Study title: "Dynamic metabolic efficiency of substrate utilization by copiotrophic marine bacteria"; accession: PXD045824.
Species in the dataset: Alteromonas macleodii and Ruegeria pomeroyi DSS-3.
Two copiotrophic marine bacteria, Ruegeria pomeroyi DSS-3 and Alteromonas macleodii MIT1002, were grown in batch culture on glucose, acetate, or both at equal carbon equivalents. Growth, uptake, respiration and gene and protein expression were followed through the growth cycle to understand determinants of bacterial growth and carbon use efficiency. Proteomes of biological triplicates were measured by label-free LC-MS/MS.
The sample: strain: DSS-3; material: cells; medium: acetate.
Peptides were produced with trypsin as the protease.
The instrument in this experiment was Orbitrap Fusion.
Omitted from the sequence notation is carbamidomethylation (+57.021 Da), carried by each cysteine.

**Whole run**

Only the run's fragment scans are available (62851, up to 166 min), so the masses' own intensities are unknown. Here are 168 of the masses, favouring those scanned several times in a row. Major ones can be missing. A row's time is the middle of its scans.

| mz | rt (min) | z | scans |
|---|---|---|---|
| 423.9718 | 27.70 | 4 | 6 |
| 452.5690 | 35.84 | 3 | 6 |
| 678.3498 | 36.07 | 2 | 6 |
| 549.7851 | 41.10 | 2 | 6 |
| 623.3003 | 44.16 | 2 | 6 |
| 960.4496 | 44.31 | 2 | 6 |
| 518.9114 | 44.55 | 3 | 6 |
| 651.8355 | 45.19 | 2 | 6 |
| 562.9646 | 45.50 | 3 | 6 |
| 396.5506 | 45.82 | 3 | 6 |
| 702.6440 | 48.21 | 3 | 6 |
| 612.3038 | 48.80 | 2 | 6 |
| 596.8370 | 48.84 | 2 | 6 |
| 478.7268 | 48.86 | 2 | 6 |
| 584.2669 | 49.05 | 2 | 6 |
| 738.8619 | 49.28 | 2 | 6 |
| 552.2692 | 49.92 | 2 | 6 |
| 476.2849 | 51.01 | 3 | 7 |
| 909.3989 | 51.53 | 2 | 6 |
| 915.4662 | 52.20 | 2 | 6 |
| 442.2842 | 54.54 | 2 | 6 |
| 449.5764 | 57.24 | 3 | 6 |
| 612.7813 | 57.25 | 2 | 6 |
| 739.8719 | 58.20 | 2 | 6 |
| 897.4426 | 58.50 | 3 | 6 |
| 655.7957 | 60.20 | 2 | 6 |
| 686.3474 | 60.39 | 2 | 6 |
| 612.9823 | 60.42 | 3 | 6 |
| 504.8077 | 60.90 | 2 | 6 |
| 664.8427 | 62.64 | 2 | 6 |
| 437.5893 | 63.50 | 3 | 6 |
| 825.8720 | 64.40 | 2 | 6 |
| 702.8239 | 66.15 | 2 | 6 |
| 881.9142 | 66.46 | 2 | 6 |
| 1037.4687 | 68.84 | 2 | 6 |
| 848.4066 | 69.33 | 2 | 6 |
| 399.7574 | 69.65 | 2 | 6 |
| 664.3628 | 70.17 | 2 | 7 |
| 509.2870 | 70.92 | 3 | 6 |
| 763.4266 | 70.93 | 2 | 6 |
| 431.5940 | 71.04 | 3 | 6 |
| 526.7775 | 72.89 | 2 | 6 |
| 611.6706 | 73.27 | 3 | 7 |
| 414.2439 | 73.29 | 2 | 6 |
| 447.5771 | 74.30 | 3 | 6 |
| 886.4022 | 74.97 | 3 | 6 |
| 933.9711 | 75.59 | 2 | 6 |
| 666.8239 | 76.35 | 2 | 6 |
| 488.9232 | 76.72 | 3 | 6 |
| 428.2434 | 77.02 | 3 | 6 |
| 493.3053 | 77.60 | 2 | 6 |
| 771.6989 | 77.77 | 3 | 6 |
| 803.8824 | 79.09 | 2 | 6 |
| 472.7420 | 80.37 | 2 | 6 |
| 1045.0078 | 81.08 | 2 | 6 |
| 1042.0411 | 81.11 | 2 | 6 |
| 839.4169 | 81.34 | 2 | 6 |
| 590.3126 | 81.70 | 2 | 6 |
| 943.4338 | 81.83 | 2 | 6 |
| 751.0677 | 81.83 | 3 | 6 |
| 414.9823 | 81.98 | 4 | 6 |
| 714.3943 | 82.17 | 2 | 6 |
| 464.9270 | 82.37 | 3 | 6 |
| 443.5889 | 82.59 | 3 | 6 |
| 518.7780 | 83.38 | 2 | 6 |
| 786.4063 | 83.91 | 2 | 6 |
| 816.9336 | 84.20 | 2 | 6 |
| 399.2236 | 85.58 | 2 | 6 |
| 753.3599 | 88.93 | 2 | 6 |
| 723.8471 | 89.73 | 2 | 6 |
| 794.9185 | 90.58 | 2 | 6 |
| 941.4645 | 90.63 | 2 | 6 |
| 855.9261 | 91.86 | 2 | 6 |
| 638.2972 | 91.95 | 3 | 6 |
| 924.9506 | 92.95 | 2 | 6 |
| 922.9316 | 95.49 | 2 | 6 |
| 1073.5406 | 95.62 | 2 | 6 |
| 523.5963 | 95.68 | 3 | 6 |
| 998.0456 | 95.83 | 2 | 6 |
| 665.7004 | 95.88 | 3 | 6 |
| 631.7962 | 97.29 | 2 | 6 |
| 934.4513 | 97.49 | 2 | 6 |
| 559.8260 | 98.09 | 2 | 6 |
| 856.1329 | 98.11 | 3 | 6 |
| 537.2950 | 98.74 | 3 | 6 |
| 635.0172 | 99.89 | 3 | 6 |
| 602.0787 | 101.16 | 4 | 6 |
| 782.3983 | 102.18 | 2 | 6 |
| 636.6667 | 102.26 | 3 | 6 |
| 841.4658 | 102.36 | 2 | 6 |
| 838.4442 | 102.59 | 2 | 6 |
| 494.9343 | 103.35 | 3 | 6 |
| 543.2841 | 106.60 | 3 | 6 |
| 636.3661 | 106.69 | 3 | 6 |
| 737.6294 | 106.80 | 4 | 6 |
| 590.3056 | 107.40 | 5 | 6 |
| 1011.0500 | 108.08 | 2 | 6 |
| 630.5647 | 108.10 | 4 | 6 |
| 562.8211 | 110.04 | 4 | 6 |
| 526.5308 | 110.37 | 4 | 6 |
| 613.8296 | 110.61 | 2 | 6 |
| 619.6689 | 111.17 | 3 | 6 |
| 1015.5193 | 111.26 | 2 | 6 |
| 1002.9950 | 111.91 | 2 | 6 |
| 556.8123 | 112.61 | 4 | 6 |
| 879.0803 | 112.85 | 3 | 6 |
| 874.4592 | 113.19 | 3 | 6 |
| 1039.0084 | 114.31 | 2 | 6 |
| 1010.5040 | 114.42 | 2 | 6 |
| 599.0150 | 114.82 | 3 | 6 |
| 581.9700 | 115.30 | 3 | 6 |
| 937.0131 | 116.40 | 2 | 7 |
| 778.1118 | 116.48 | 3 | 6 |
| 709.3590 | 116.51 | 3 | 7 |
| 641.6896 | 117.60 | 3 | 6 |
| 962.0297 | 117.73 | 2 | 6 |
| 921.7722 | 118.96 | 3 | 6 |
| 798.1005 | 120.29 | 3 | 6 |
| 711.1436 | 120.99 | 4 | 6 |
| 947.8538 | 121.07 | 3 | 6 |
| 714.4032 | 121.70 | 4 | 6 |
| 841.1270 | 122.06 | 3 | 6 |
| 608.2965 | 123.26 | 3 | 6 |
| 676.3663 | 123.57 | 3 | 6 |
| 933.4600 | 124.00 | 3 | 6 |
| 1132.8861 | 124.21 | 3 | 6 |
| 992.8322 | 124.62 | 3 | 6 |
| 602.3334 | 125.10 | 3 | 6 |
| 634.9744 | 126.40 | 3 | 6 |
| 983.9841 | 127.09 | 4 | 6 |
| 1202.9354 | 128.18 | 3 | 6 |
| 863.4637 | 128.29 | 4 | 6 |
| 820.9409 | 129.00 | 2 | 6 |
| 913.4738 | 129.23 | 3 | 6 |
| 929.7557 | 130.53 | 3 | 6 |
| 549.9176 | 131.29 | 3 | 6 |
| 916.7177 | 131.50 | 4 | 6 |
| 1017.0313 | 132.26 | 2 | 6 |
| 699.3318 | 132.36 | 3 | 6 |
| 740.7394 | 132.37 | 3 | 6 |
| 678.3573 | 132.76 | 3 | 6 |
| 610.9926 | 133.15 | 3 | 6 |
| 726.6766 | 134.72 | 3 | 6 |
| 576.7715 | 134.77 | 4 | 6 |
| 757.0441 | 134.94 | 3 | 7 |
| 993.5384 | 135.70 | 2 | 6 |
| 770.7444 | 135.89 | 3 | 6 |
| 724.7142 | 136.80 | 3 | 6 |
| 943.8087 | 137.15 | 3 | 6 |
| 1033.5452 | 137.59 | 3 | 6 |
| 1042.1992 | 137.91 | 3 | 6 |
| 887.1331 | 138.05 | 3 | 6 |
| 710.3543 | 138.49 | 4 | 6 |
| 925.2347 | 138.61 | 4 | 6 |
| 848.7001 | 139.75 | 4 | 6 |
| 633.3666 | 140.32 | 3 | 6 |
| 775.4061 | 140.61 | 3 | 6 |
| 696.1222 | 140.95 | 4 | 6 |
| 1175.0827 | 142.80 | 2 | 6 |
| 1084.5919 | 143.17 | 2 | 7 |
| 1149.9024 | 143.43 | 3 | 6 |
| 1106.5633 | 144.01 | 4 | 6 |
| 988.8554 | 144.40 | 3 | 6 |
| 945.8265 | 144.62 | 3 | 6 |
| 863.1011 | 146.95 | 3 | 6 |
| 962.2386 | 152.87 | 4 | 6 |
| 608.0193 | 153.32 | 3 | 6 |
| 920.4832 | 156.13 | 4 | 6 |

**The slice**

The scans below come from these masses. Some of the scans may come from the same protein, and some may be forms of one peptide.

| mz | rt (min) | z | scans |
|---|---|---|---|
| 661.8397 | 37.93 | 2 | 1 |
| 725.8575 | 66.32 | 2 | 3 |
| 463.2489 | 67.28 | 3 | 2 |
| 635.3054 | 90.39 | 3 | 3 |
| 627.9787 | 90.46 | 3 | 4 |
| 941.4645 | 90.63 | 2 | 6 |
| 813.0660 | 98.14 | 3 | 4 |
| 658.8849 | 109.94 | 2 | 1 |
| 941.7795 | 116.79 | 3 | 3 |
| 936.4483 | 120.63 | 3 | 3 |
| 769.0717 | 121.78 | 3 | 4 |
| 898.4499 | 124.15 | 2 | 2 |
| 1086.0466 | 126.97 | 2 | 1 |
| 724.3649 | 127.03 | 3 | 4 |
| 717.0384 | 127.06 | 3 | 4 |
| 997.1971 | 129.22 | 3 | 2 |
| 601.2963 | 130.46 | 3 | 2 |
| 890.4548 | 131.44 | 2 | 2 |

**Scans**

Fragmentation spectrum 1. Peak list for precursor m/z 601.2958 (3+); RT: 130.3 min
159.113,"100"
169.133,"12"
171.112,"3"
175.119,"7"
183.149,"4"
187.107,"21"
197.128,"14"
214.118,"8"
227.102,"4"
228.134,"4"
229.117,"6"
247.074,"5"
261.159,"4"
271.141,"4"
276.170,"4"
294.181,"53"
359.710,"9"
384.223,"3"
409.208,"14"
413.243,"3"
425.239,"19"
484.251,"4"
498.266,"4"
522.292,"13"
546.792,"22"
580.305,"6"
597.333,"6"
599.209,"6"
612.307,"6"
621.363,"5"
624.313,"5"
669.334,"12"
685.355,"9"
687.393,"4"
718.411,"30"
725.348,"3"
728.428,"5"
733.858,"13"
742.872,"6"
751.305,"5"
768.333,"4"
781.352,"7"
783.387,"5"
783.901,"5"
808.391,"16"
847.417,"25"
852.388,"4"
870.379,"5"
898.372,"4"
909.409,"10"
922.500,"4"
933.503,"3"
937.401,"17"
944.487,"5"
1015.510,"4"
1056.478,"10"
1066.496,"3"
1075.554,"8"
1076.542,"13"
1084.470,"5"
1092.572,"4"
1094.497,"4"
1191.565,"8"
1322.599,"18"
Labelled peaks: {"294.181": "y2 +FK", "409.208": "y3 +D", "522.292": "y4 +I", "621.363": "y5 +V", "718.411": "y6 +P", "359.710": "y6++", "922.500": "y8 +GF", "742.872": "y14++", "808.391": "y15++ +M", "187.107": "b2 +SV", "599.209": "b6", "937.401": "b10", "1084.470": "b11 +F", "276.170": "y2-H2O", "159.113": "a2", "909.409": "a10", "1056.478": "a11", "169.133": "PV-CO internal", "197.128": "PV internal", "229.117": "ID internal", "425.239": "PVID internal"}
Best match: SVMDSGPLAGFPVIDFK and a sodium ion in place of a proton (+21.982 Da), position not fixed by the fragments
Assignment confidence: 90%
Protein: Elongation factor G (fusA, Q5LMR4)

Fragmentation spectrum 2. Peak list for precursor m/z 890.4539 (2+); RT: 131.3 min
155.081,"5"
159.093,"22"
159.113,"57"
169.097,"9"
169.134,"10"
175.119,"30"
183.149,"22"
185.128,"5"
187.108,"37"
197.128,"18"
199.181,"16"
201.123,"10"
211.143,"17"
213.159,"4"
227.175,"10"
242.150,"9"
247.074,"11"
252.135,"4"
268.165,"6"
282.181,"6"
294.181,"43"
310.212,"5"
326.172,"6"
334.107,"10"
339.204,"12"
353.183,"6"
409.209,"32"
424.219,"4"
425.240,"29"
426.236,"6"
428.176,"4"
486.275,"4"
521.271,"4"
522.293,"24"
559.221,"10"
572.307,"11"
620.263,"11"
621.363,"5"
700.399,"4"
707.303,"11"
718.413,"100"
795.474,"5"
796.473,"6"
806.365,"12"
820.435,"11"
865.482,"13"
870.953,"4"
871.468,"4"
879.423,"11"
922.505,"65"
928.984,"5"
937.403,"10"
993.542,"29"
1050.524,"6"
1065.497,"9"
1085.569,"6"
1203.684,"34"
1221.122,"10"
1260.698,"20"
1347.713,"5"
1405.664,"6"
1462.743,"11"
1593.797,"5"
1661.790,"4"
Against scan 1, this peptide measures about 21.97 Da lighter. Recurring here: scan 1's b2, y2, y3, y4, y5, y6 and y8.
Labelled peaks: {"294.181": "y2 +FK", "409.209": "y3 +D", "522.293": "y4 +I", "621.363": "y5 +V", "718.413": "y6 +P", "865.482": "y7 +F", "922.505": "y8 +G", "993.542": "y9 +A", "1203.684": "y11 +PL", "1260.698": "y12 +G", "1593.797": "y15 +MDS", "187.108": "b2 +SV", "700.399": "y6-H2O", "169.097": "b2-H2O", "559.221": "b6-H2O", "159.113": "a2", "155.081": "GP internal", "169.134": "PV-CO internal", "183.149": "PL-CO internal", "185.128": "LA internal", "197.128": "PV internal", "211.143": "PL internal", "213.159": "VI internal", "242.150": "LAG internal", "247.074": "MD internal", "268.165": "GPL internal", "282.181": "PLA internal", "310.212": "PVI internal", "334.107": "MDS internal", "339.204": "GPLA internal", "425.240": "PVID internal", "486.275": "PLAGF internal", "572.307": "PVIDF internal"}
Best match: SVMDSGPLAGFPVIDFK
Assignment confidence: 99%
Protein: Elongation factor G (fusA, Q5LMR4)

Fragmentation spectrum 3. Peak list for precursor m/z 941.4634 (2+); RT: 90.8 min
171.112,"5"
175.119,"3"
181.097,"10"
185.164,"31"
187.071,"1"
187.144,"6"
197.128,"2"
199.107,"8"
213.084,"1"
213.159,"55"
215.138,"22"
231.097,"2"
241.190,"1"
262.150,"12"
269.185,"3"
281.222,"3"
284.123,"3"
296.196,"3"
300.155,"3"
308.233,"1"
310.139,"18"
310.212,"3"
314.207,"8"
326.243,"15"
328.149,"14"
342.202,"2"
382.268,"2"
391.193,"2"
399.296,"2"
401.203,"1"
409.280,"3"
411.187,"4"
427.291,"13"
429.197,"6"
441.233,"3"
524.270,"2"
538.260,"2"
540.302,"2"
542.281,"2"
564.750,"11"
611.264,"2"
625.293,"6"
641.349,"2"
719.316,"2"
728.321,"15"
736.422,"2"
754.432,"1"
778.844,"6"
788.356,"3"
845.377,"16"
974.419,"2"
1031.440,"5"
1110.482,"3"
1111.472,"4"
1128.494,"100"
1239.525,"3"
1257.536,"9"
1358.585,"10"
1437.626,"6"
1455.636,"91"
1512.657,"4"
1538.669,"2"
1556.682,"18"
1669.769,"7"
Labelled peaks: {"175.119": "y1 +R", "262.150": "y2 +S", "391.193": "y3 +E", "538.260": "y4 +F", "625.293": "y5 +S", "788.356": "y6 +Y", "845.377": "y7 +G", "974.419": "y8 +E", "1031.440": "y9 +G", "1128.494": "y10 +P", "564.750": "y10++", "1257.536": "y11 +E", "1358.585": "y12 +T", "1455.636": "y13 +P", "728.321": "y13++", "1556.682": "y14 +T", "778.844": "y14++", "1669.769": "y15 +I", "213.159": "b2 +LV", "326.243": "b3 +I", "427.291": "b4 +T", "754.432": "b7 +PTE", "1110.482": "y10-H2O", "1111.472": "y10-NH3", "1239.525": "y11-H2O", "1437.626": "y13-H2O", "719.316": "y13-H2O++", "1538.669": "y14-H2O", "308.233": "b3-H2O", "409.280": "b4-H2O", "736.422": "b7-H2O", "185.164": "a2", "399.296": "a4", "171.112": "TP-CO internal", "181.097": "TP-H2O internal", "187.071": "GE internal", "187.144": "IT-CO internal", "197.128": "IT-H2O internal", "199.107": "TP internal", "213.084": "TE-H2O internal", "215.138": "IT internal", "231.097": "TE internal", "284.123": "EPG internal", "296.196": "VIT-H2O internal", "300.155": "TPT internal", "310.139": "PTE-H2O internal", "314.207": "VIT internal", "328.149": "PTE internal", "429.197": "TPTE internal", "611.264": "PTEPGE internal"}
Best match: LVITPTEPGEGYSFESR
Assignment confidence: 99%
Protein: Elongation factor G (fusA, Q5LMR4)

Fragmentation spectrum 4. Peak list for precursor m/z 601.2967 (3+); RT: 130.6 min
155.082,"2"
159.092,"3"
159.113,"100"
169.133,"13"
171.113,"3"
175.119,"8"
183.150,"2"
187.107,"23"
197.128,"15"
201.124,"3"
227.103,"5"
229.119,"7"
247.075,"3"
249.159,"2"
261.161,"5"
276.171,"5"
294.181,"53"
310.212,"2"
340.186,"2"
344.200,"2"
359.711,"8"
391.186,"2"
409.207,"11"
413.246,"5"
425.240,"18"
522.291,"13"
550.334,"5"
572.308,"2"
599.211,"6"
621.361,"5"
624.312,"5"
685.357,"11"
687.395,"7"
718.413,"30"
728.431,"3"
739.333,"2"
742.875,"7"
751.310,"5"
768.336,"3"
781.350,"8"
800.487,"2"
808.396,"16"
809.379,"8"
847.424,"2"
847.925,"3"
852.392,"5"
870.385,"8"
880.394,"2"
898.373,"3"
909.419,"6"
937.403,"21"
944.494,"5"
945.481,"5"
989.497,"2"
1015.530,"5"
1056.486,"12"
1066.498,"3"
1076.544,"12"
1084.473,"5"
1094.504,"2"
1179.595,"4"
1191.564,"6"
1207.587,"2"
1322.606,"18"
The same precursor as scan 1 and at about the same time. Recurring here: that scan's y2, y3, y4, y5, y6, y6++, y14++ and y15++.
Labelled peaks: {"294.181": "y2 +FK", "409.207": "y3 +D", "522.291": "y4 +I", "621.361": "y5 +V", "718.413": "y6 +P", "359.711": "y6++", "742.875": "y14++", "808.396": "y15++ +M", "187.107": "b2 +SV", "599.211": "b6", "880.394": "b9 +PLA", "937.403": "b10 +G", "1084.473": "b11 +F", "276.171": "y2-H2O", "159.113": "a2", "852.392": "a9", "1056.486": "a11", "155.082": "GP internal", "169.133": "PV-CO internal", "197.128": "PV internal", "201.124": "ID-CO internal", "229.119": "ID internal", "310.212": "PVI internal", "425.240": "PVID internal", "572.308": "PVIDF internal"}
Best match: SVMDSGPLAGFPVIDFK with a sodium ion in place of a proton (+21.982 Da); the site is not settled
Assignment confidence: 90%
Protein: Elongation factor G (fusA, Q5LMR4)

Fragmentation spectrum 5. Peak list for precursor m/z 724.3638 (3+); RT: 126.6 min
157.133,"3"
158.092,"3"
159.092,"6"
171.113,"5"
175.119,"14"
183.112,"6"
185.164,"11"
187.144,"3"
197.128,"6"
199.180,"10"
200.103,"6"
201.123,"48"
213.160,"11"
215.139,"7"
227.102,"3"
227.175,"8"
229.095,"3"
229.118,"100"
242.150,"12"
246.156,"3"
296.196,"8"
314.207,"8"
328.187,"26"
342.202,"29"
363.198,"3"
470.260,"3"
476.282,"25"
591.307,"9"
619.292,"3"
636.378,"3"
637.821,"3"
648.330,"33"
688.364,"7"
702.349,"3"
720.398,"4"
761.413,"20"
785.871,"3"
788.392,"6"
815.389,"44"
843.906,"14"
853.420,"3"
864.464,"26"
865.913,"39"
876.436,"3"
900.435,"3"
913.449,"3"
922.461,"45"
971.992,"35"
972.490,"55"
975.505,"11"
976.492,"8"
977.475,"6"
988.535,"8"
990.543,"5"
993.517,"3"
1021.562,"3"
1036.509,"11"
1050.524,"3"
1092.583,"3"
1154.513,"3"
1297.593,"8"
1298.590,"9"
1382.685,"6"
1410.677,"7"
Labelled peaks: {"175.119": "y1 +R", "363.198": "y3 +TS", "476.282": "y4 +L", "591.307": "y5 +D", "648.330": "y6 +G", "761.413": "y7 +I", "988.535": "y10 +GGI", "815.389": "y15++", "865.913": "y16++ +T", "922.461": "y17++ +I", "971.992": "y18++ +V", "1036.509": "y19++ +E", "229.118": "b2 +VE", "328.187": "b3 +V", "1297.593": "b12", "1410.677": "b13 +I", "158.092": "y1-NH3", "913.449": "y17-H2O++", "201.123": "a2", "1382.685": "a13", "171.113": "GI internal", "185.164": "VI-CO internal", "187.144": "IT-CO internal", "197.128": "IT-H2O internal", "199.180": "II-CO internal", "213.160": "VI internal", "215.139": "IT internal", "227.102": "PE internal", "227.175": "II internal", "296.196": "VIT-H2O internal", "314.207": "VIT internal", "342.202": "EVI internal", "972.490": "y18++ iso1", "1298.590": "b12 iso1"}
Best match: VEVITPEEYTGGIIGDLTSR + a sodium ion in place of a proton (+21.982 Da) (site open)
Assignment confidence: 90%
Protein: Elongation factor G (fusA, Q5LMR4)

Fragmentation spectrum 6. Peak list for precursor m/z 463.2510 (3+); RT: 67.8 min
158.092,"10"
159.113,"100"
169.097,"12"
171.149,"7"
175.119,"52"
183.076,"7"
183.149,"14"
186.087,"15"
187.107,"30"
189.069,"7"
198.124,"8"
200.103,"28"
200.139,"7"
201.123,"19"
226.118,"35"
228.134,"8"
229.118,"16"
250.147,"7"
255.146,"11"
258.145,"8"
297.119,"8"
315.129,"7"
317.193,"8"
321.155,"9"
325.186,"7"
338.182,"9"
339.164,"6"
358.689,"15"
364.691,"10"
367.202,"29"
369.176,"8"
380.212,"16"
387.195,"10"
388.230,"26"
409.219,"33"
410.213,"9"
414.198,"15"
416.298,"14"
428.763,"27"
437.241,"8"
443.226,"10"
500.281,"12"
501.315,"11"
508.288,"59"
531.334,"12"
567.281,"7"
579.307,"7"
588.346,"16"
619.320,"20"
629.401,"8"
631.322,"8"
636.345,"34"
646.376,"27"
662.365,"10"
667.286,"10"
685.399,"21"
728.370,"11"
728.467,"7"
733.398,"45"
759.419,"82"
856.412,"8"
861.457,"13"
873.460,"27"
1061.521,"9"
Labelled peaks: {"175.119": "y1 +R", "338.182": "y2 +Y", "409.219": "y3 +A", "508.288": "y4 +V", "636.345": "y5 +Q", "733.398": "y6 +P", "367.202": "y6++", "861.457": "y8 +GA", "229.118": "b2 +VE", "414.198": "b4 +AN", "158.092": "y1-NH3", "321.155": "y2-NH3", "619.320": "y5-NH3", "358.689": "y6-NH3++", "567.281": "b6-NH3", "201.123": "a2", "226.118": "GAP internal", "297.119": "EAN-H2O internal", "315.129": "EAN internal", "325.186": "PQV internal"}
Best match: VEANIGAPQVAYR
Assignment confidence: 99%
Protein: Elongation factor G (fusA, Q5LMR4)
Another precursor seems to contribute: SVAAGMNPMDLKR (3+), giving b2 187.107, b3 258.145, y3 416.298, y5 662.365, y6 759.419, y7 873.460, y9 1061.521

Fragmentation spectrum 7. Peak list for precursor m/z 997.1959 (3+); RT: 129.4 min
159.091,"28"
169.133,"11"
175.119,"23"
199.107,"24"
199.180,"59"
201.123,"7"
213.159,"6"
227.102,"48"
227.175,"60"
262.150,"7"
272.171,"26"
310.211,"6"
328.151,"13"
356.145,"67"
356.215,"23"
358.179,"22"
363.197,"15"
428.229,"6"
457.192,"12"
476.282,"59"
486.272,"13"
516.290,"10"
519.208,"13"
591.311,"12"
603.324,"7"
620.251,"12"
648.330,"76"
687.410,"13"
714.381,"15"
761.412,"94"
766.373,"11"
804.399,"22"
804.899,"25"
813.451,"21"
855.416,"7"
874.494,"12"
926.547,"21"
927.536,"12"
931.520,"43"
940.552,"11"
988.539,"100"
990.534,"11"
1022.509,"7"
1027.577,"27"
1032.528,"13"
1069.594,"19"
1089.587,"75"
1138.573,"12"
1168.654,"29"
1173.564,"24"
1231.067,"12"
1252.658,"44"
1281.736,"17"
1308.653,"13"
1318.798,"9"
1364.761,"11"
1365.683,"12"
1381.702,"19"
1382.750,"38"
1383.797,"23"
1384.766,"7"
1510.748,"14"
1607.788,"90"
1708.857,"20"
Compared with scan 5, the neutral mass is about 818.50 Da heavier. Recurring here: scan 5's y1, y3, y4, y5, y6, y7 and y10.
Labelled peaks: {"175.119": "y1 +R", "262.150": "y2 +S", "363.197": "y3 +T", "476.282": "y4 +L", "591.311": "y5 +D", "648.330": "y6 +G", "761.412": "y7 +I", "874.494": "y8 +I", "931.520": "y9 +G", "988.539": "y10 +G", "1089.587": "y11 +T", "1252.658": "y12 +Y", "1381.702": "y13 +E", "1510.748": "y14 +E", "1607.788": "y15 +P", "804.399": "y15++", "227.175": "b2 +LL", "356.215": "b3 +E", "940.552": "b8", "1069.594": "b9 +E", "1168.654": "b10 +V", "1281.736": "b11 +I", "1318.798": "b12-CH4SO", "199.180": "a2", "199.107": "TP internal", "213.159": "VI internal", "227.102": "EP internal", "328.151": "TPE internal", "356.145": "PEE internal", "358.179": "PIM(ox) internal", "457.192": "TPEE internal", "486.272": "PIM(ox)K internal", "519.208": "PEEY internal", "620.251": "PEEYT internal", "714.381": "PIM(ox)KVE internal", "804.899": "y15++ iso1"}
Best match: LLEPIM(ox)KVEVITPEEYTGGIIGDLTSR
Assignment confidence: 99%
Protein: Elongation factor G (fusA, Q5LMR4)

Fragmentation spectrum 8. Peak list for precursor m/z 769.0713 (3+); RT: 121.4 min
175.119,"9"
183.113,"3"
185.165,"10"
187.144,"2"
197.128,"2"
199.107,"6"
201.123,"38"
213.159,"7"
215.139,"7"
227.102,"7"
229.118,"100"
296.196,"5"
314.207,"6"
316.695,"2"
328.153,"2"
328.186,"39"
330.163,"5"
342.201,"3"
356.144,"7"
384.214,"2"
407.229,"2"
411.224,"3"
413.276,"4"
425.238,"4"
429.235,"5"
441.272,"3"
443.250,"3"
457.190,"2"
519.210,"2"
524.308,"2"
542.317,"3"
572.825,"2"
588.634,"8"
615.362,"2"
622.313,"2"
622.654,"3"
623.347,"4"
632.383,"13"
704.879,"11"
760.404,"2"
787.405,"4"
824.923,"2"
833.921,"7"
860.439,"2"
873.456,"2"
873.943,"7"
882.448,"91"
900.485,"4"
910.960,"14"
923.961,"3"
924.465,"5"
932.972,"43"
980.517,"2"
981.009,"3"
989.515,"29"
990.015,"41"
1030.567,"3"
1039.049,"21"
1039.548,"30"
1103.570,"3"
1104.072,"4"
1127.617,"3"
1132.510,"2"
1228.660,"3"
Relative to scan 5, this peptide measures about 134.12 Da heavier. Recurring here: scan 5's b2, b3 and y1. Shifted by that mass, divided by the ion's charge: that scan's y15++ to 882.448 (y16++ here), y16++ to 932.972 (y17++ here), y17++ to 989.515 (y18++ here), y18++ to 1039.049 (y19++ here), y19++ to 1103.570 (y20++ here).
Labelled peaks: {"175.119": "y1 +R", "632.383": "y5", "316.695": "y5++", "572.825": "y11++", "623.347": "y12++ +T", "704.879": "y13++ +Y", "833.921": "y15++ +EE", "882.448": "y16++ +P", "932.972": "y17++ +T", "989.515": "y18++ +I", "1039.049": "y19++ +V", "1103.570": "y20++ +E", "229.118": "b2 +VE", "328.186": "b3 +V", "441.272": "b4 +I", "542.317": "b5 +T", "615.362": "y5-NH3", "787.405": "y7-NH3", "900.485": "y8-NH3", "1127.617": "y11-NH3", "1228.660": "y12-NH3", "824.923": "y15-H2O++", "873.943": "y16-NH3++", "923.961": "y17-H2O++", "924.465": "y17-NH3++", "980.517": "y18-H2O++", "981.009": "y18-NH3++", "524.308": "b5-H2O", "201.123": "a2", "413.276": "a4", "185.165": "VI-CO internal", "187.144": "IT-CO internal", "197.128": "IT-H2O internal", "199.107": "TP internal", "213.159": "VI internal", "215.139": "IT internal", "227.102": "PE internal", "296.196": "VIT-H2O internal", "314.207": "VIT internal", "330.163": "DLT internal", "342.201": "EVI internal", "356.144": "PEE internal", "443.250": "EVIT internal", "457.190": "TPEE internal", "519.210": "PEEY internal", "990.015": "y18++ iso1", "1039.548": "y19++ iso1", "1104.072": "y20++ iso1"}
Best match: VEVITPEEYTGGIIGDLTSRR
Assignment confidence: 99%
Protein: Elongation factor G (fusA, Q5LMR4)

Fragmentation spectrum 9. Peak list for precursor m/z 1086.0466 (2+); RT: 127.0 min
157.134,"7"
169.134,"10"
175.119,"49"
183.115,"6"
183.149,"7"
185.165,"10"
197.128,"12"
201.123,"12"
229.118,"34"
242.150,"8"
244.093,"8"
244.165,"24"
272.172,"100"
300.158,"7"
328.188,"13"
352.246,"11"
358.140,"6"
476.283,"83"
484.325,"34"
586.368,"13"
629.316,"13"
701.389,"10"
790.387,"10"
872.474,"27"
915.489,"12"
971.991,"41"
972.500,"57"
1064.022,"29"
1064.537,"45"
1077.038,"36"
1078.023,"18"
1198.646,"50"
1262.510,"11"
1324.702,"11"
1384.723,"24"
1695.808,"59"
Labelled peaks: no ion series assigned
Best match: unassigned

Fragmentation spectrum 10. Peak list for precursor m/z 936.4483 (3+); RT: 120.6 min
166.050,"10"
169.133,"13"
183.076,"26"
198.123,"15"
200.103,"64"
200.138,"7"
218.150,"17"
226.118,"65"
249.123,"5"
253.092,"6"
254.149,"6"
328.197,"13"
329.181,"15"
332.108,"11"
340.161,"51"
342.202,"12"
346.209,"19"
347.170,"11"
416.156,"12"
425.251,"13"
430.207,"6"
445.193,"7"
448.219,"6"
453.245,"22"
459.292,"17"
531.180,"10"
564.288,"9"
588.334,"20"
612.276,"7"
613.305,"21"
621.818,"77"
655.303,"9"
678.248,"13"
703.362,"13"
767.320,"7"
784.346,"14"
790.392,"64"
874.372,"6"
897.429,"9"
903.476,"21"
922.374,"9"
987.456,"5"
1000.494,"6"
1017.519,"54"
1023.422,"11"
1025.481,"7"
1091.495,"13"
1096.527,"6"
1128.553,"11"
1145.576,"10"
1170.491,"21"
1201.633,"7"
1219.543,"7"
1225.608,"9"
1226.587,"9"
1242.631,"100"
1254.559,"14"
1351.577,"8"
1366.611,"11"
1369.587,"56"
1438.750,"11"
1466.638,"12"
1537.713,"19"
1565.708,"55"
Labelled peaks: {"218.150": "y2 +AK", "346.209": "y3 +Q", "459.292": "y4 +I", "588.334": "y5 +E", "703.362": "y6 +D", "790.392": "y7 +S", "903.476": "y8 +I", "1017.519": "y9 +N", "1145.576": "y10 +Q", "1242.631": "y11 +P", "621.818": "y11++", "1438.750": "y13 +PV", "200.103": "b2 +AQ", "347.170": "b3 +F", "448.219": "b4 +T", "1091.495": "b9", "1254.559": "b10 +Y", "1369.587": "b11 +D", "1466.638": "b12 +P", "1565.708": "b13 +V", "200.138": "y2-H2O", "328.197": "y3-H2O", "329.181": "y3-NH3", "1000.494": "y9-NH3", "1128.553": "y10-NH3", "564.288": "y10-H2O++", "1225.608": "y11-NH3", "613.305": "y11-NH3++", "183.076": "b2-NH3", "430.207": "b4-H2O", "1351.577": "b11-H2O", "1537.713": "a13", "198.123": "PQ-CO internal", "226.118": "PQ internal", "249.123": "FT internal", "253.092": "DH internal", "332.108": "SDE internal", "340.161": "PQN internal", "416.156": "DHY internal", "445.193": "ISDE internal", "453.245": "PQNI internal", "531.180": "DHYD internal", "655.303": "PQNISD internal"}
Best match: AQFTMLFDHYDPVPQNISDEIQAK
Assignment confidence: 99%
Protein: Elongation factor G (fusA, Q5LMR4)

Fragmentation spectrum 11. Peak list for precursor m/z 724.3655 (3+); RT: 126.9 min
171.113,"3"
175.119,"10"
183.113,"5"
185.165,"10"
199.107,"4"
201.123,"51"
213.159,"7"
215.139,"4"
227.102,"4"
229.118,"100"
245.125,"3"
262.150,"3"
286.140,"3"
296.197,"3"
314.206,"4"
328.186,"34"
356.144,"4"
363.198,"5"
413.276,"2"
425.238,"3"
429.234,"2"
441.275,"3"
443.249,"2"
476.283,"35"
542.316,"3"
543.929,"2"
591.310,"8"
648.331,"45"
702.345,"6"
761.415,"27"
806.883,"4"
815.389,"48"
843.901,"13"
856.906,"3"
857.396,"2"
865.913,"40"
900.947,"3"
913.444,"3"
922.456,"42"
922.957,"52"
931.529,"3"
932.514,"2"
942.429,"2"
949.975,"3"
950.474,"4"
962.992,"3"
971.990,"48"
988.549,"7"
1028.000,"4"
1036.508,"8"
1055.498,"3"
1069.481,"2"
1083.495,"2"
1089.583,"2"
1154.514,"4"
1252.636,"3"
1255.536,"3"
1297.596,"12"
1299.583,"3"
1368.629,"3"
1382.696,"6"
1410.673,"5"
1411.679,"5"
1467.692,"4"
Same precursor as scan 5 and at about the same time. Shared peaks include scan 5's y6, y7, y10, y15++, y16++, y17++, y18++ and y19++.
Labelled peaks: {"175.119": "y1 +R", "262.150": "y2 +S", "363.198": "y3 +T", "476.283": "y4 +L", "591.310": "y5 +D", "648.331": "y6 +G", "761.415": "y7 +I", "931.529": "y9 +GI", "988.549": "y10 +G", "1089.583": "y11 +T", "702.345": "y13++ +E(na)Y", "815.389": "y15++ +PE", "865.913": "y16++ +T", "922.456": "y17++ +I", "971.990": "y18++ +V", "1036.508": "y19++ +E", "229.118": "b2 +VE", "328.186": "b3 +V", "441.275": "b4 +I", "542.316": "b5 +T", "1297.596": "b12", "1410.673": "b13 +I", "245.125": "y2-NH3", "806.883": "y15-NH3++", "856.906": "y16-H2O++", "857.396": "y16-NH3++", "913.444": "y17-H2O++", "962.992": "y18-H2O++", "1028.000": "y19-NH3++", "201.123": "a2", "413.276": "a4", "171.113": "GI internal", "185.165": "VI-CO internal", "199.107": "TP internal", "213.159": "VI internal", "215.139": "IT internal", "227.102": "PE internal", "286.140": "IGD internal", "296.197": "VIT-H2O internal", "314.206": "VIT internal", "443.249": "EVIT internal", "922.957": "y17++ iso1", "1411.679": "b13 iso1"}
Best match: VEVITPEEYTGGIIGDLTSR, carrying a sodium ion in place of a proton (+21.982 Da) at an undetermined site
Assignment confidence: 90%
Protein: Elongation factor G (fusA, Q5LMR4)

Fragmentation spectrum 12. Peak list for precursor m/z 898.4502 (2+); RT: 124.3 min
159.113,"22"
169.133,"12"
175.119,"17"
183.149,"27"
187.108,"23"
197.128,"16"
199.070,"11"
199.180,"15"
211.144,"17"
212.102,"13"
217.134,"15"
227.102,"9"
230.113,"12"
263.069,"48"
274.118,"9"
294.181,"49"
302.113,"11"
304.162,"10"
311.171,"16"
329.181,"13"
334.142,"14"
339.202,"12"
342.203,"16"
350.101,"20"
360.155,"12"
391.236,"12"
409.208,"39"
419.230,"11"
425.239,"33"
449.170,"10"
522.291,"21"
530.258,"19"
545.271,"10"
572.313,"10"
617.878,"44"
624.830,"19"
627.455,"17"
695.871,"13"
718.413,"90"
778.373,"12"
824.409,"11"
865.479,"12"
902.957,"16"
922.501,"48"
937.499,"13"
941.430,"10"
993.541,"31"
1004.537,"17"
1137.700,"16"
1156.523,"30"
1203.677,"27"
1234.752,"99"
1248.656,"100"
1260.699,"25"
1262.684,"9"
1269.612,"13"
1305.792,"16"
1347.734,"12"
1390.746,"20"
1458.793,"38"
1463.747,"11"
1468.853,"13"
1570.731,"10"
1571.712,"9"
Against scan 2, the neutral mass is about 15.99 Da heavier. Recurring here: scan 2's y3, y4, y6, y7, y8, y9, y11 and y12.
Labelled peaks: {"294.181": "y2 +FK", "409.208": "y3 +D", "522.291": "y4 +I", "718.413": "y6 +PV", "865.479": "y7 +F", "922.501": "y8 +G", "993.541": "y9 +A", "1203.677": "y11 +PL", "1260.699": "y12 +G", "1347.734": "y13 +S", "187.108": "b2 +SV", "334.142": "b3 +M(ox)", "449.170": "b4 +D", "159.113": "a2", "339.202": "GPLA internal", "350.101": "M(ox)DS internal", "425.239": "PVID internal"}
Best match: SVM(ox)DSGPLAGFPVIDFK
Assignment confidence: 99%
Protein: Elongation factor G (fusA, Q5LMR4)
Another precursor seems to contribute: QTVYAPPAGAVDLLLIR (2+), giving y1 175.119, b2 230.113, b3 329.181, y5 627.455, y11 1137.700, y12 1234.752, y13 1305.792, y14 1468.853

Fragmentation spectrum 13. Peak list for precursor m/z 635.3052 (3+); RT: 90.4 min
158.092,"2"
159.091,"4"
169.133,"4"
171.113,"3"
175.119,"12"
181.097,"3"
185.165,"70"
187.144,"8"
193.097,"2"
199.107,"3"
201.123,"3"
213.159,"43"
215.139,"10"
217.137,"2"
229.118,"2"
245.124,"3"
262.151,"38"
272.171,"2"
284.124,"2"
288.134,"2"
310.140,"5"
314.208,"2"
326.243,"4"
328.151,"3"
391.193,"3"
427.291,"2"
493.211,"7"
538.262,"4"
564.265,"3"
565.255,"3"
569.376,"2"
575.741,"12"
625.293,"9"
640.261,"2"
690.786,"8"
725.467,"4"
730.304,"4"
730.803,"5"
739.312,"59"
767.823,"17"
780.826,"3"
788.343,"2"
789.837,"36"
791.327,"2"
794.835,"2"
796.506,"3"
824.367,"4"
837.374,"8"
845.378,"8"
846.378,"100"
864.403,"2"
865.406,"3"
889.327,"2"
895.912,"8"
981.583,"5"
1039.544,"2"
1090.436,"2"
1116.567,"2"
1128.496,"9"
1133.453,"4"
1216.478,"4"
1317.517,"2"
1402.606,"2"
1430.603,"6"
Against scan 3, this peptide measures about 21.98 Da heavier. Recurring here: that scan's b4, y1, y2, y3, y4, y5, y7 and y10. Moved by the same mass, divided by the ion's charge: scan 3's y13++ to 739.312, y14++ to 789.837.
Labelled peaks: {"175.119": "y1 +R", "262.151": "y2 +S", "391.193": "y3 +E", "538.262": "y4 +F", "625.293": "y5 +S", "845.378": "y7 +GY", "1128.496": "y10 +PGE", "640.261": "y11++ +E(na)", "690.786": "y12++ +T", "739.312": "y13++ +P", "789.837": "y14++ +T", "846.378": "y15++ +I", "895.912": "y16++ +V", "213.159": "b2 +LV", "326.243": "b3 +I", "427.291": "b4 +T", "158.092": "y1-NH3", "245.124": "y2-NH3", "730.304": "y13-H2O++", "730.803": "y13-NH3++", "780.826": "y14-H2O++", "837.374": "y15-H2O++", "185.165": "a2", "171.113": "TP-CO internal", "181.097": "TP-H2O internal", "187.144": "IT-CO internal", "199.107": "TP internal", "215.139": "IT internal", "284.124": "PGE internal", "314.208": "VIT internal"}
Best match: LVITPTEPGEGYSFESR, carrying a sodium ion in place of a proton (+21.982 Da) at an undetermined site
Assignment confidence: 90%
Protein: Elongation factor G (fusA, Q5LMR4)

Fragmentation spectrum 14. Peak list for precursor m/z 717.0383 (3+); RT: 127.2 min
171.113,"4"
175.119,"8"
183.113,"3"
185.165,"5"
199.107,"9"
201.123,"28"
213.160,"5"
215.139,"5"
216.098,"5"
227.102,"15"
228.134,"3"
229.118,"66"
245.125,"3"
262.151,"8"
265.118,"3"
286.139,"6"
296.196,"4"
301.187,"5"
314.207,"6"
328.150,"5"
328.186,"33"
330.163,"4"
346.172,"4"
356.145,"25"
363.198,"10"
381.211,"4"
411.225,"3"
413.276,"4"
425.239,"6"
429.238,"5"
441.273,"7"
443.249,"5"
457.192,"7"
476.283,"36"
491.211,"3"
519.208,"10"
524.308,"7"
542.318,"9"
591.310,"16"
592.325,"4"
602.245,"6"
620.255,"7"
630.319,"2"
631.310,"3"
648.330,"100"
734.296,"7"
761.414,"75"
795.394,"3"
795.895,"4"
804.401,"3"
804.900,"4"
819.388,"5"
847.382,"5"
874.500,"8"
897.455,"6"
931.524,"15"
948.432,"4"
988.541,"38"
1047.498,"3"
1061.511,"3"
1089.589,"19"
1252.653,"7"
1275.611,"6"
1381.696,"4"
Against scan 5, the neutral mass is about 21.98 Da lighter. Recurring here: that scan's b3, y1, y3, y4, y5, y6, y7 and y10. Moved by the same mass, divided by the ion's charge: scan 5's b12 to 1275.611, y15++ to 804.401.
Labelled peaks: {"175.119": "y1 +R", "262.151": "y2 +S", "363.198": "y3 +T", "476.283": "y4 +L", "591.310": "y5 +D", "648.330": "y6 +G", "761.414": "y7 +I", "381.211": "y7++", "874.500": "y8 +I", "931.524": "y9 +G", "988.541": "y10 +G", "1089.589": "y11 +T", "1252.653": "y12 +Y", "1381.696": "y13 +E", "804.401": "y15++ +PE", "229.118": "b2 +VE", "328.186": "b3 +V", "441.273": "b4 +I", "542.318": "b5 +T", "897.455": "b8 +PEE", "1275.611": "b12", "245.125": "y2-NH3", "346.172": "y3-NH3", "630.319": "y6-H2O", "631.310": "y6-NH3", "429.238": "y8-NH3++", "795.394": "y15-H2O++", "524.308": "b5-H2O", "201.123": "a2", "413.276": "a4", "171.113": "GI internal", "185.165": "VI-CO internal", "199.107": "TP internal", "213.160": "VI internal", "215.139": "IT internal", "216.098": "TGG internal", "227.102": "PE internal", "228.134": "GGI internal", "265.118": "YT internal", "286.139": "IGD internal", "296.196": "VIT-H2O internal", "314.207": "VIT internal", "328.150": "TPE internal", "356.145": "PEE internal", "443.249": "EVIT internal", "457.192": "TPEE internal", "519.208": "PEEY internal", "620.255": "PEEYT internal", "795.895": "y15-H2O++ iso1", "804.900": "y15++ iso1"}
Best match: VEVITPEEYTGGIIGDLTSR
Assignment confidence: 99%
Protein: Elongation factor G (fusA, Q5LMR4)

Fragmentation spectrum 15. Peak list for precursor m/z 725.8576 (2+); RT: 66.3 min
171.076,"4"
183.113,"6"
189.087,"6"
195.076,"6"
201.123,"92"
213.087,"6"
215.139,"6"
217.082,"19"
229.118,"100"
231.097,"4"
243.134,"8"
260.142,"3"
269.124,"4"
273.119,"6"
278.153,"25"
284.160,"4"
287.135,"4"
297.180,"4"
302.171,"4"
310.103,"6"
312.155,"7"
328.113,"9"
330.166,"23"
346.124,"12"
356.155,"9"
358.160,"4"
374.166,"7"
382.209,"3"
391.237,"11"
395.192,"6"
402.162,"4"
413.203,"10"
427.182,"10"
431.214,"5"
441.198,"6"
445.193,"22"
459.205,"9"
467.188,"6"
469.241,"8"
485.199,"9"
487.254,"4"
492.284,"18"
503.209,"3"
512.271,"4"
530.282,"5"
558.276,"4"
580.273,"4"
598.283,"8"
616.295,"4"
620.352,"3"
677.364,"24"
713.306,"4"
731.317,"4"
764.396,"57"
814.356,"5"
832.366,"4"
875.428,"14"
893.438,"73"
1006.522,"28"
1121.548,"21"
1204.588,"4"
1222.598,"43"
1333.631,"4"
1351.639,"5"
Labelled peaks: {"278.153": "y2 +MK", "391.237": "y3 +I", "492.284": "y4 +T", "677.364": "y6 +GQ", "764.396": "y7 +S", "893.438": "y8 +E", "1006.522": "y9 +I", "1121.548": "y10 +D", "1222.598": "y11 +T", "1351.639": "y12 +E", "229.118": "b2 +VE", "330.166": "b3 +T", "445.193": "b4 +D", "558.276": "b5 +I", "260.142": "y2-H2O", "875.428": "y8-H2O", "1204.588": "y11-H2O", "1333.631": "y12-H2O", "312.155": "b3-H2O", "427.182": "b4-H2O", "201.123": "a2", "302.171": "a3", "530.282": "a5", "189.087": "TD-CO internal", "213.087": "ET-H2O internal", "215.139": "TI internal", "217.082": "TD internal", "231.097": "ET internal", "243.134": "IE internal", "269.124": "GQT-H2O internal", "273.119": "SGQ internal", "287.135": "GQT internal", "328.113": "ETD-H2O internal", "346.124": "ETD internal", "358.160": "DIE internal", "374.166": "SGQT internal", "402.162": "ESGQ internal", "459.205": "ETDI internal"}
Best match: VETDIESGQTIMK
Assignment confidence: 50%
Runners-up: VETDLESGQTIMK (50%)
Protein: Elongation factor G (fusA, Q5LMR4)

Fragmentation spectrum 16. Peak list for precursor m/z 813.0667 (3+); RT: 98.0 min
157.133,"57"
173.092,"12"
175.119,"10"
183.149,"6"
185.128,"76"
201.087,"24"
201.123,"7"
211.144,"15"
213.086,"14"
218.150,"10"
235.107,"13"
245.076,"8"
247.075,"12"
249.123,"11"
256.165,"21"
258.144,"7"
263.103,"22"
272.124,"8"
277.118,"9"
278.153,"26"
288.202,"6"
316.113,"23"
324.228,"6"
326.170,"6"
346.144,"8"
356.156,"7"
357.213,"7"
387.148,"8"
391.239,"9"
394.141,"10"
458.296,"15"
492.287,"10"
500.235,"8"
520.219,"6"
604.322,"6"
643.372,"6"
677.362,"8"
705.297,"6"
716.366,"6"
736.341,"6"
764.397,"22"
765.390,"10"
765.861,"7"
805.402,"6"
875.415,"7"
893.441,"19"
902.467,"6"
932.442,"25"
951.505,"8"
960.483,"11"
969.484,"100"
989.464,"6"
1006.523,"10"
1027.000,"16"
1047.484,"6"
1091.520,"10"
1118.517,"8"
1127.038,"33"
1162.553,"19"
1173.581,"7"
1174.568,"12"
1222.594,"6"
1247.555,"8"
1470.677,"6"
Labelled peaks: {"278.153": "y2 +MK", "391.239": "y3 +I", "492.287": "y4 +T", "677.362": "y6 +GQ", "764.397": "y7 +S", "893.441": "y8 +E", "1006.523": "y9 +I", "1222.594": "y11 +TD", "969.484": "y17++", "1027.000": "y18++ +D", "1091.520": "y19++ +E", "1127.038": "y20++ +A", "1162.553": "y21++ +A", "185.128": "b2 +LA", "256.165": "b3 +A", "500.235": "b5 +ED", "960.483": "y17-H2O++", "1118.517": "y20-NH3++", "157.133": "a2", "173.092": "AE-CO internal", "201.087": "AE internal", "213.086": "DP internal", "235.107": "SF internal", "245.076": "ED internal", "272.124": "AAE internal", "316.113": "AED internal", "387.148": "AAED internal"}
Best match: LAAEDPSFRVETDIESGQTIMK
Assignment confidence: 50%
Runners-up: LAAEDPSFRVETDLESGQTIMK (50%)
Protein: Elongation factor G (fusA, Q5LMR4)

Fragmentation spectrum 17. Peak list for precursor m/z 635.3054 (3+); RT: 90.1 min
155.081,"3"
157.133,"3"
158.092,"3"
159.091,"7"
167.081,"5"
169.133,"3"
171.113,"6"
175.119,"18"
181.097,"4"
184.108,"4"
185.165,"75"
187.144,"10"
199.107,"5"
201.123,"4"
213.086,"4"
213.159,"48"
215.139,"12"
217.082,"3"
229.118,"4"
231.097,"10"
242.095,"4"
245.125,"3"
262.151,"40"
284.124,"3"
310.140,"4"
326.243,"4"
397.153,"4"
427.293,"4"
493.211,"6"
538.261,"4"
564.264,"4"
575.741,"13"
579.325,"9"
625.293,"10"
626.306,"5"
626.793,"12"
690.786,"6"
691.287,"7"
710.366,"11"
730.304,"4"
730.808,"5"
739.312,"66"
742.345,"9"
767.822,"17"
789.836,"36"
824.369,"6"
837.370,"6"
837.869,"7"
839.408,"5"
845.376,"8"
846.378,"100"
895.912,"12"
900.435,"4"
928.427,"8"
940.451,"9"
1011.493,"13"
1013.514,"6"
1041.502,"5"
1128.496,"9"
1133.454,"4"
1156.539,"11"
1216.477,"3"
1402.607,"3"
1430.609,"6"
Same precursor as scan 13 and at about the same time. Recurring here: scan 13's y5, y7, y10, y12++, y13++, y14++, y15++ and y16++.
Labelled peaks: {"175.119": "y1 +R", "262.151": "y2 +S", "538.261": "y4 +FE", "625.293": "y5 +S", "845.376": "y7 +GY", "1128.496": "y10 +PGE", "690.786": "y12++ +TE(na)", "739.312": "y13++ +P", "789.836": "y14++ +T", "846.378": "y15++ +I", "895.912": "y16++ +V", "213.159": "b2 +LV", "326.243": "b3 +I", "427.293": "b4 +T", "158.092": "y1-NH3", "245.125": "y2-NH3", "730.304": "y13-H2O++", "837.370": "y15-H2O++", "837.869": "y15-NH3++", "185.165": "a2", "155.081": "PG internal", "171.113": "TP-CO internal", "181.097": "TP-H2O internal", "187.144": "IT-CO internal", "199.107": "TP internal", "215.139": "IT internal", "217.082": "ES internal", "284.124": "PGE internal", "691.287": "y12++ iso1", "730.808": "y13-H2O++ iso1"}
Best match: LVITPTEPGEGYSFESR with a sodium ion in place of a proton (+21.982 Da); the site is not settled
Assignment confidence: 90%
Protein: Elongation factor G (fusA, Q5LMR4)

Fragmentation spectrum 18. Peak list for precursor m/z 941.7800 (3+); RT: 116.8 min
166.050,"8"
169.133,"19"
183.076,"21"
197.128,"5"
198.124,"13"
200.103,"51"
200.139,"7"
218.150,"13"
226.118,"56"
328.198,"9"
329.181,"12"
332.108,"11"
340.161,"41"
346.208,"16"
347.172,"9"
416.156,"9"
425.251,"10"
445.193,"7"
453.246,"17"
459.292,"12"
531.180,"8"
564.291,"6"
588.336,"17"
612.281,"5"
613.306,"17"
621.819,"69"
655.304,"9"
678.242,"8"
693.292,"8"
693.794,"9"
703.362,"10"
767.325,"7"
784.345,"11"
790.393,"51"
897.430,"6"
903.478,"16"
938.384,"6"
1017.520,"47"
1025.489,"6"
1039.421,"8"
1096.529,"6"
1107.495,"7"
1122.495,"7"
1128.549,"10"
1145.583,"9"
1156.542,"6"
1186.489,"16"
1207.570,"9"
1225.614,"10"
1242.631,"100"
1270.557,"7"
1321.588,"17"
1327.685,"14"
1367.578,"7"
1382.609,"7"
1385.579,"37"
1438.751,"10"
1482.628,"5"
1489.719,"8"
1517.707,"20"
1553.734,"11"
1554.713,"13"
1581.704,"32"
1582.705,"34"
Against scan 10, the neutral mass is about 16.00 Da heavier. Shared peaks include that scan's y6, y7, y8, y9, y10, y11, y11++ and y13. Moved by the same mass: scan 10's b9 to 1107.495, b10 to 1270.557, b11 to 1385.579, b12 to 1482.628, b13 to 1581.704.
Labelled peaks: {"218.150": "y2 +AK", "346.208": "y3 +Q", "459.292": "y4 +I", "588.336": "y5 +E", "703.362": "y6 +D", "790.393": "y7 +S", "903.478": "y8 +I", "1017.520": "y9 +N", "1145.583": "y10 +Q", "1242.631": "y11 +P", "621.819": "y11++", "1438.751": "y13 +PV", "200.103": "b2 +AQ", "347.172": "b3 +F", "1107.495": "b9", "1270.557": "b10 +Y", "1385.579": "b11 +D", "693.292": "b11++", "1482.628": "b12 +P", "1581.704": "b13 +V", "200.139": "y2-H2O", "328.198": "y3-H2O", "329.181": "y3-NH3", "1128.549": "y10-NH3", "564.291": "y10-H2O++", "1225.614": "y11-NH3", "613.306": "y11-NH3++", "183.076": "b2-NH3", "1321.588": "b11-CH4SO", "1367.578": "b11-H2O", "1517.707": "b13-CH4SO", "169.133": "PV-CO internal", "197.128": "PV internal", "198.124": "PQ-CO internal", "226.118": "PQ internal", "332.108": "SDE internal", "340.161": "PQN internal", "416.156": "DHY internal", "445.193": "ISDE internal", "453.246": "PQNI internal", "531.180": "DHYD internal", "655.304": "PQNISD internal", "693.794": "b11++ iso1", "1582.705": "b13 iso1"}
Best match: AQFTM(ox)LFDHYDPVPQNISDEIQAK
Assignment confidence: 99%
Protein: Elongation factor G (fusA, Q5LMR4)

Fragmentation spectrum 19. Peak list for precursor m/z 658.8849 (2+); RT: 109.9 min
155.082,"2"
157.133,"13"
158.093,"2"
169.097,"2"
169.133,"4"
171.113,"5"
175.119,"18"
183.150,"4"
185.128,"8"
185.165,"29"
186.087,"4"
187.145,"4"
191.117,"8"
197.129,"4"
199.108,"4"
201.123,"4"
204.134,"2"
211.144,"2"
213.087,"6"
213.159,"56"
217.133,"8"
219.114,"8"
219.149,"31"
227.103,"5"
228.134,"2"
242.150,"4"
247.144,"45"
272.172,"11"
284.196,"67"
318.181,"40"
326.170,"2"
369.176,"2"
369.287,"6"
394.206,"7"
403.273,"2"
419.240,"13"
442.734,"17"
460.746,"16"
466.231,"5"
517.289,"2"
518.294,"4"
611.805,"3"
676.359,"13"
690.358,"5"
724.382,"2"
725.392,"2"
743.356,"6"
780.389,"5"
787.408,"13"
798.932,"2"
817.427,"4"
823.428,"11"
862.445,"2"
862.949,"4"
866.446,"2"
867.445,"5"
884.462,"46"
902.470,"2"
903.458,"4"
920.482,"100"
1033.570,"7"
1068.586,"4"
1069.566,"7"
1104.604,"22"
Labelled peaks: {"175.119": "y1 +R", "518.294": "y4 +ELT", "676.359": "y6 +GT", "823.428": "y7 +F", "920.482": "y8 +P", "460.746": "y8++", "1033.570": "y9 +L", "517.289": "y9++", "1104.604": "y10 +A", "213.159": "b2 +LV", "284.196": "b3 +A", "158.093": "y1-NH3", "902.470": "y8-H2O", "903.458": "y8-NH3", "185.165": "a2", "157.133": "AL-CO internal", "171.113": "VA internal", "183.150": "LP-CO internal", "185.128": "AL internal", "211.144": "LP internal"}
Best match: LVALPFGTELTR
Assignment confidence: 99%
Protein: Pca operon transcriptional activator PcaQ (pcaQ, F7IU51)
Another precursor seems to contribute: VFALPPGVDFPR (2+), giving b2 247.144, y2 272.172, b3 318.181, y3 419.240, y6 690.358, y7 787.408, y8 884.462, y10 1068.586

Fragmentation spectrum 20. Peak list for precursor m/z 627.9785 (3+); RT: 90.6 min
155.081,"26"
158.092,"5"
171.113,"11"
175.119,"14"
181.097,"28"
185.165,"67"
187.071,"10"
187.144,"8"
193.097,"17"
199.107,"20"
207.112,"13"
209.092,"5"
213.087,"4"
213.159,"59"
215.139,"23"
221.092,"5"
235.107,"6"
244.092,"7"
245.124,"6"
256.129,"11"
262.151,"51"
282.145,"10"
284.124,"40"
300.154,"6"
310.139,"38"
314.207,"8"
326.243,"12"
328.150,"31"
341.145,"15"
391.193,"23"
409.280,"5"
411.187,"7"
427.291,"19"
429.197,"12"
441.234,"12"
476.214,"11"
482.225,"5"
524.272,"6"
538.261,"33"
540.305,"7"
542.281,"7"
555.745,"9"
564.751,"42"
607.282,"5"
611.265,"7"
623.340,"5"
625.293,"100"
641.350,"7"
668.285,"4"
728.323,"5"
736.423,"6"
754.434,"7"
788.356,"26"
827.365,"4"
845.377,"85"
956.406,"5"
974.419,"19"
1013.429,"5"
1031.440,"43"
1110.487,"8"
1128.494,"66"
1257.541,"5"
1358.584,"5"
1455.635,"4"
Same neutral mass as scan 3, at another charge and at about the same time. Shared peaks include scan 3's y8, y9, y10, y10++, y11, y12, y13 and y13++.
Labelled peaks: {"175.119": "y1 +R", "262.151": "y2 +S", "391.193": "y3 +E", "538.261": "y4 +F", "625.293": "y5 +S", "788.356": "y6 +Y", "845.377": "y7 +G", "974.419": "y8 +E", "1031.440": "y9 +G", "1128.494": "y10 +P", "564.751": "y10++", "1257.541": "y11 +E", "1358.584": "y12 +T", "1455.635": "y13 +P", "728.323": "y13++", "213.159": "b2 +LV", "326.243": "b3 +I", "427.291": "b4 +T", "754.434": "b7 +PTE", "158.092": "y1-NH3", "245.124": "y2-NH3", "607.282": "y5-H2O", "827.365": "y7-H2O", "956.406": "y8-H2O", "1013.429": "y9-H2O", "1110.487": "y10-H2O", "555.745": "y10-H2O++", "409.280": "b4-H2O", "736.423": "b7-H2O", "185.165": "a2", "155.081": "PG internal", "171.113": "TP-CO internal", "181.097": "TP-H2O internal", "187.071": "GE internal", "187.144": "IT-CO internal", "193.097": "GY-CO internal", "199.107": "TP internal", "207.112": "SF-CO internal", "215.139": "IT internal", "221.092": "GY internal", "235.107": "SF internal", "244.092": "GEG internal", "282.145": "TPT-H2O internal", "284.124": "EPG internal", "300.154": "TPT internal", "310.139": "PTE-H2O internal", "314.207": "VIT internal", "328.150": "PTE internal", "341.145": "PGEG internal", "429.197": "TPTE internal", "482.225": "PTEPG internal", "611.265": "PTEPGE internal"}
Best match: LVITPTEPGEGYSFESR
Assignment confidence: 99%
Protein: Elongation factor G (fusA, Q5LMR4)

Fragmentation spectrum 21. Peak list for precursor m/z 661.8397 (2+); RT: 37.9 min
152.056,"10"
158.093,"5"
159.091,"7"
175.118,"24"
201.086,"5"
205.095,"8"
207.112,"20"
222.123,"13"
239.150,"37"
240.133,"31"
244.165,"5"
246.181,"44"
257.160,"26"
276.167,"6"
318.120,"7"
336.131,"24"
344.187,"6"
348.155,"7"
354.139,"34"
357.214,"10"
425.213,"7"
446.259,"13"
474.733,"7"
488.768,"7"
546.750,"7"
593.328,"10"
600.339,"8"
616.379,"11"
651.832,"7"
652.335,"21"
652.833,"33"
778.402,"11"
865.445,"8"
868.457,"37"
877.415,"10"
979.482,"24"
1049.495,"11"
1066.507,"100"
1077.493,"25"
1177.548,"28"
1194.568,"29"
Labelled peaks: {"246.181": "y2 +VK", "446.259": "y4 +AE", "593.328": "y5 +F", "778.402": "y7 +GQ", "865.445": "y8 +S", "979.482": "y10 +GG", "1066.507": "y11 +S", "1194.568": "y12 +Q", "257.160": "b2 +KQ", "344.187": "b3 +S", "877.415": "b9", "474.733": "b10++ +A", "1077.493": "b11 +E", "357.214": "y3-H2O", "1049.495": "y11-NH3", "1177.548": "y12-NH3", "239.150": "b2-H2O", "240.133": "b2-NH3", "652.833": "precursor-H2O++", "201.086": "AE internal", "348.155": "FAE internal"}
Best match: KQSGGSGQFAEVK
Assignment confidence: 99%
Protein: Elongation factor G (fusA, Q5LMR4)

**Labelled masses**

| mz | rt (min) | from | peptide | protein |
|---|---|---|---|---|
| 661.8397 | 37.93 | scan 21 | KQSGGSGQFAEVK | fusA |
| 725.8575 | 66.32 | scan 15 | VETDIESGQTIMK (I or L uncertain) | fusA |
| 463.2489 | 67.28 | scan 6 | VEANIGAPQVAYR | fusA |
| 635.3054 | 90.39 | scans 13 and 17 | LVITPTEPGEGYSFESR with a sodium ion in place of a proton (+21.982 Da) (unlocalised) | fusA |
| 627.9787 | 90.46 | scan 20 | LVITPTEPGEGYSFESR | fusA |
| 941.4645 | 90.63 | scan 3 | LVITPTEPGEGYSFESR | fusA |
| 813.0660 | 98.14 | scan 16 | LAAEDPSFRVETDIESGQTIMK (I or L uncertain) | fusA |
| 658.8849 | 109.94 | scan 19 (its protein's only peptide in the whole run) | LVALPFGTELTR | pcaQ (rests on one peptide) |
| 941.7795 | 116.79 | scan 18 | AQFTM(ox)LFDHYDPVPQNISDEIQAK | fusA |
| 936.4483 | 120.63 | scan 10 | AQFTMLFDHYDPVPQNISDEIQAK | fusA |
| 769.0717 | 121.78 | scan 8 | VEVITPEEYTGGIIGDLTSRR | fusA |
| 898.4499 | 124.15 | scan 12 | SVM(ox)DSGPLAGFPVIDFK | fusA |
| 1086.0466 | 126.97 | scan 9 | unassigned | - |
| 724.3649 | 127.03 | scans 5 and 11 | VEVITPEEYTGGIIGDLTSR and a sodium ion in place of a proton (+21.982 Da), position not fixed by the fragments | fusA |
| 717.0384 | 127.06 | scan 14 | VEVITPEEYTGGIIGDLTSR | fusA |
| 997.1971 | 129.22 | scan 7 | LLEPIM(ox)KVEVITPEEYTGGIIGDLTSR | fusA |
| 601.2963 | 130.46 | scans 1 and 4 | SVMDSGPLAGFPVIDFK and a sodium ion in place of a proton (+21.982 Da), position not fixed by the fragments | fusA |
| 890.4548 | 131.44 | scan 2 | SVMDSGPLAGFPVIDFK | fusA |

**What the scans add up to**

- Scans 1, 2, 3, 4, 5, 6, 7, 8, 10, 11, 12, 13, 14, 15, 16, 17, 18, 20 and 21: 10 peptides of Elongation factor G (fusA, Q5LMR4). These scans cover residues 444-465, 485-497, 512-541, 561-577, 614-641 and 680-703 of its 705 residues.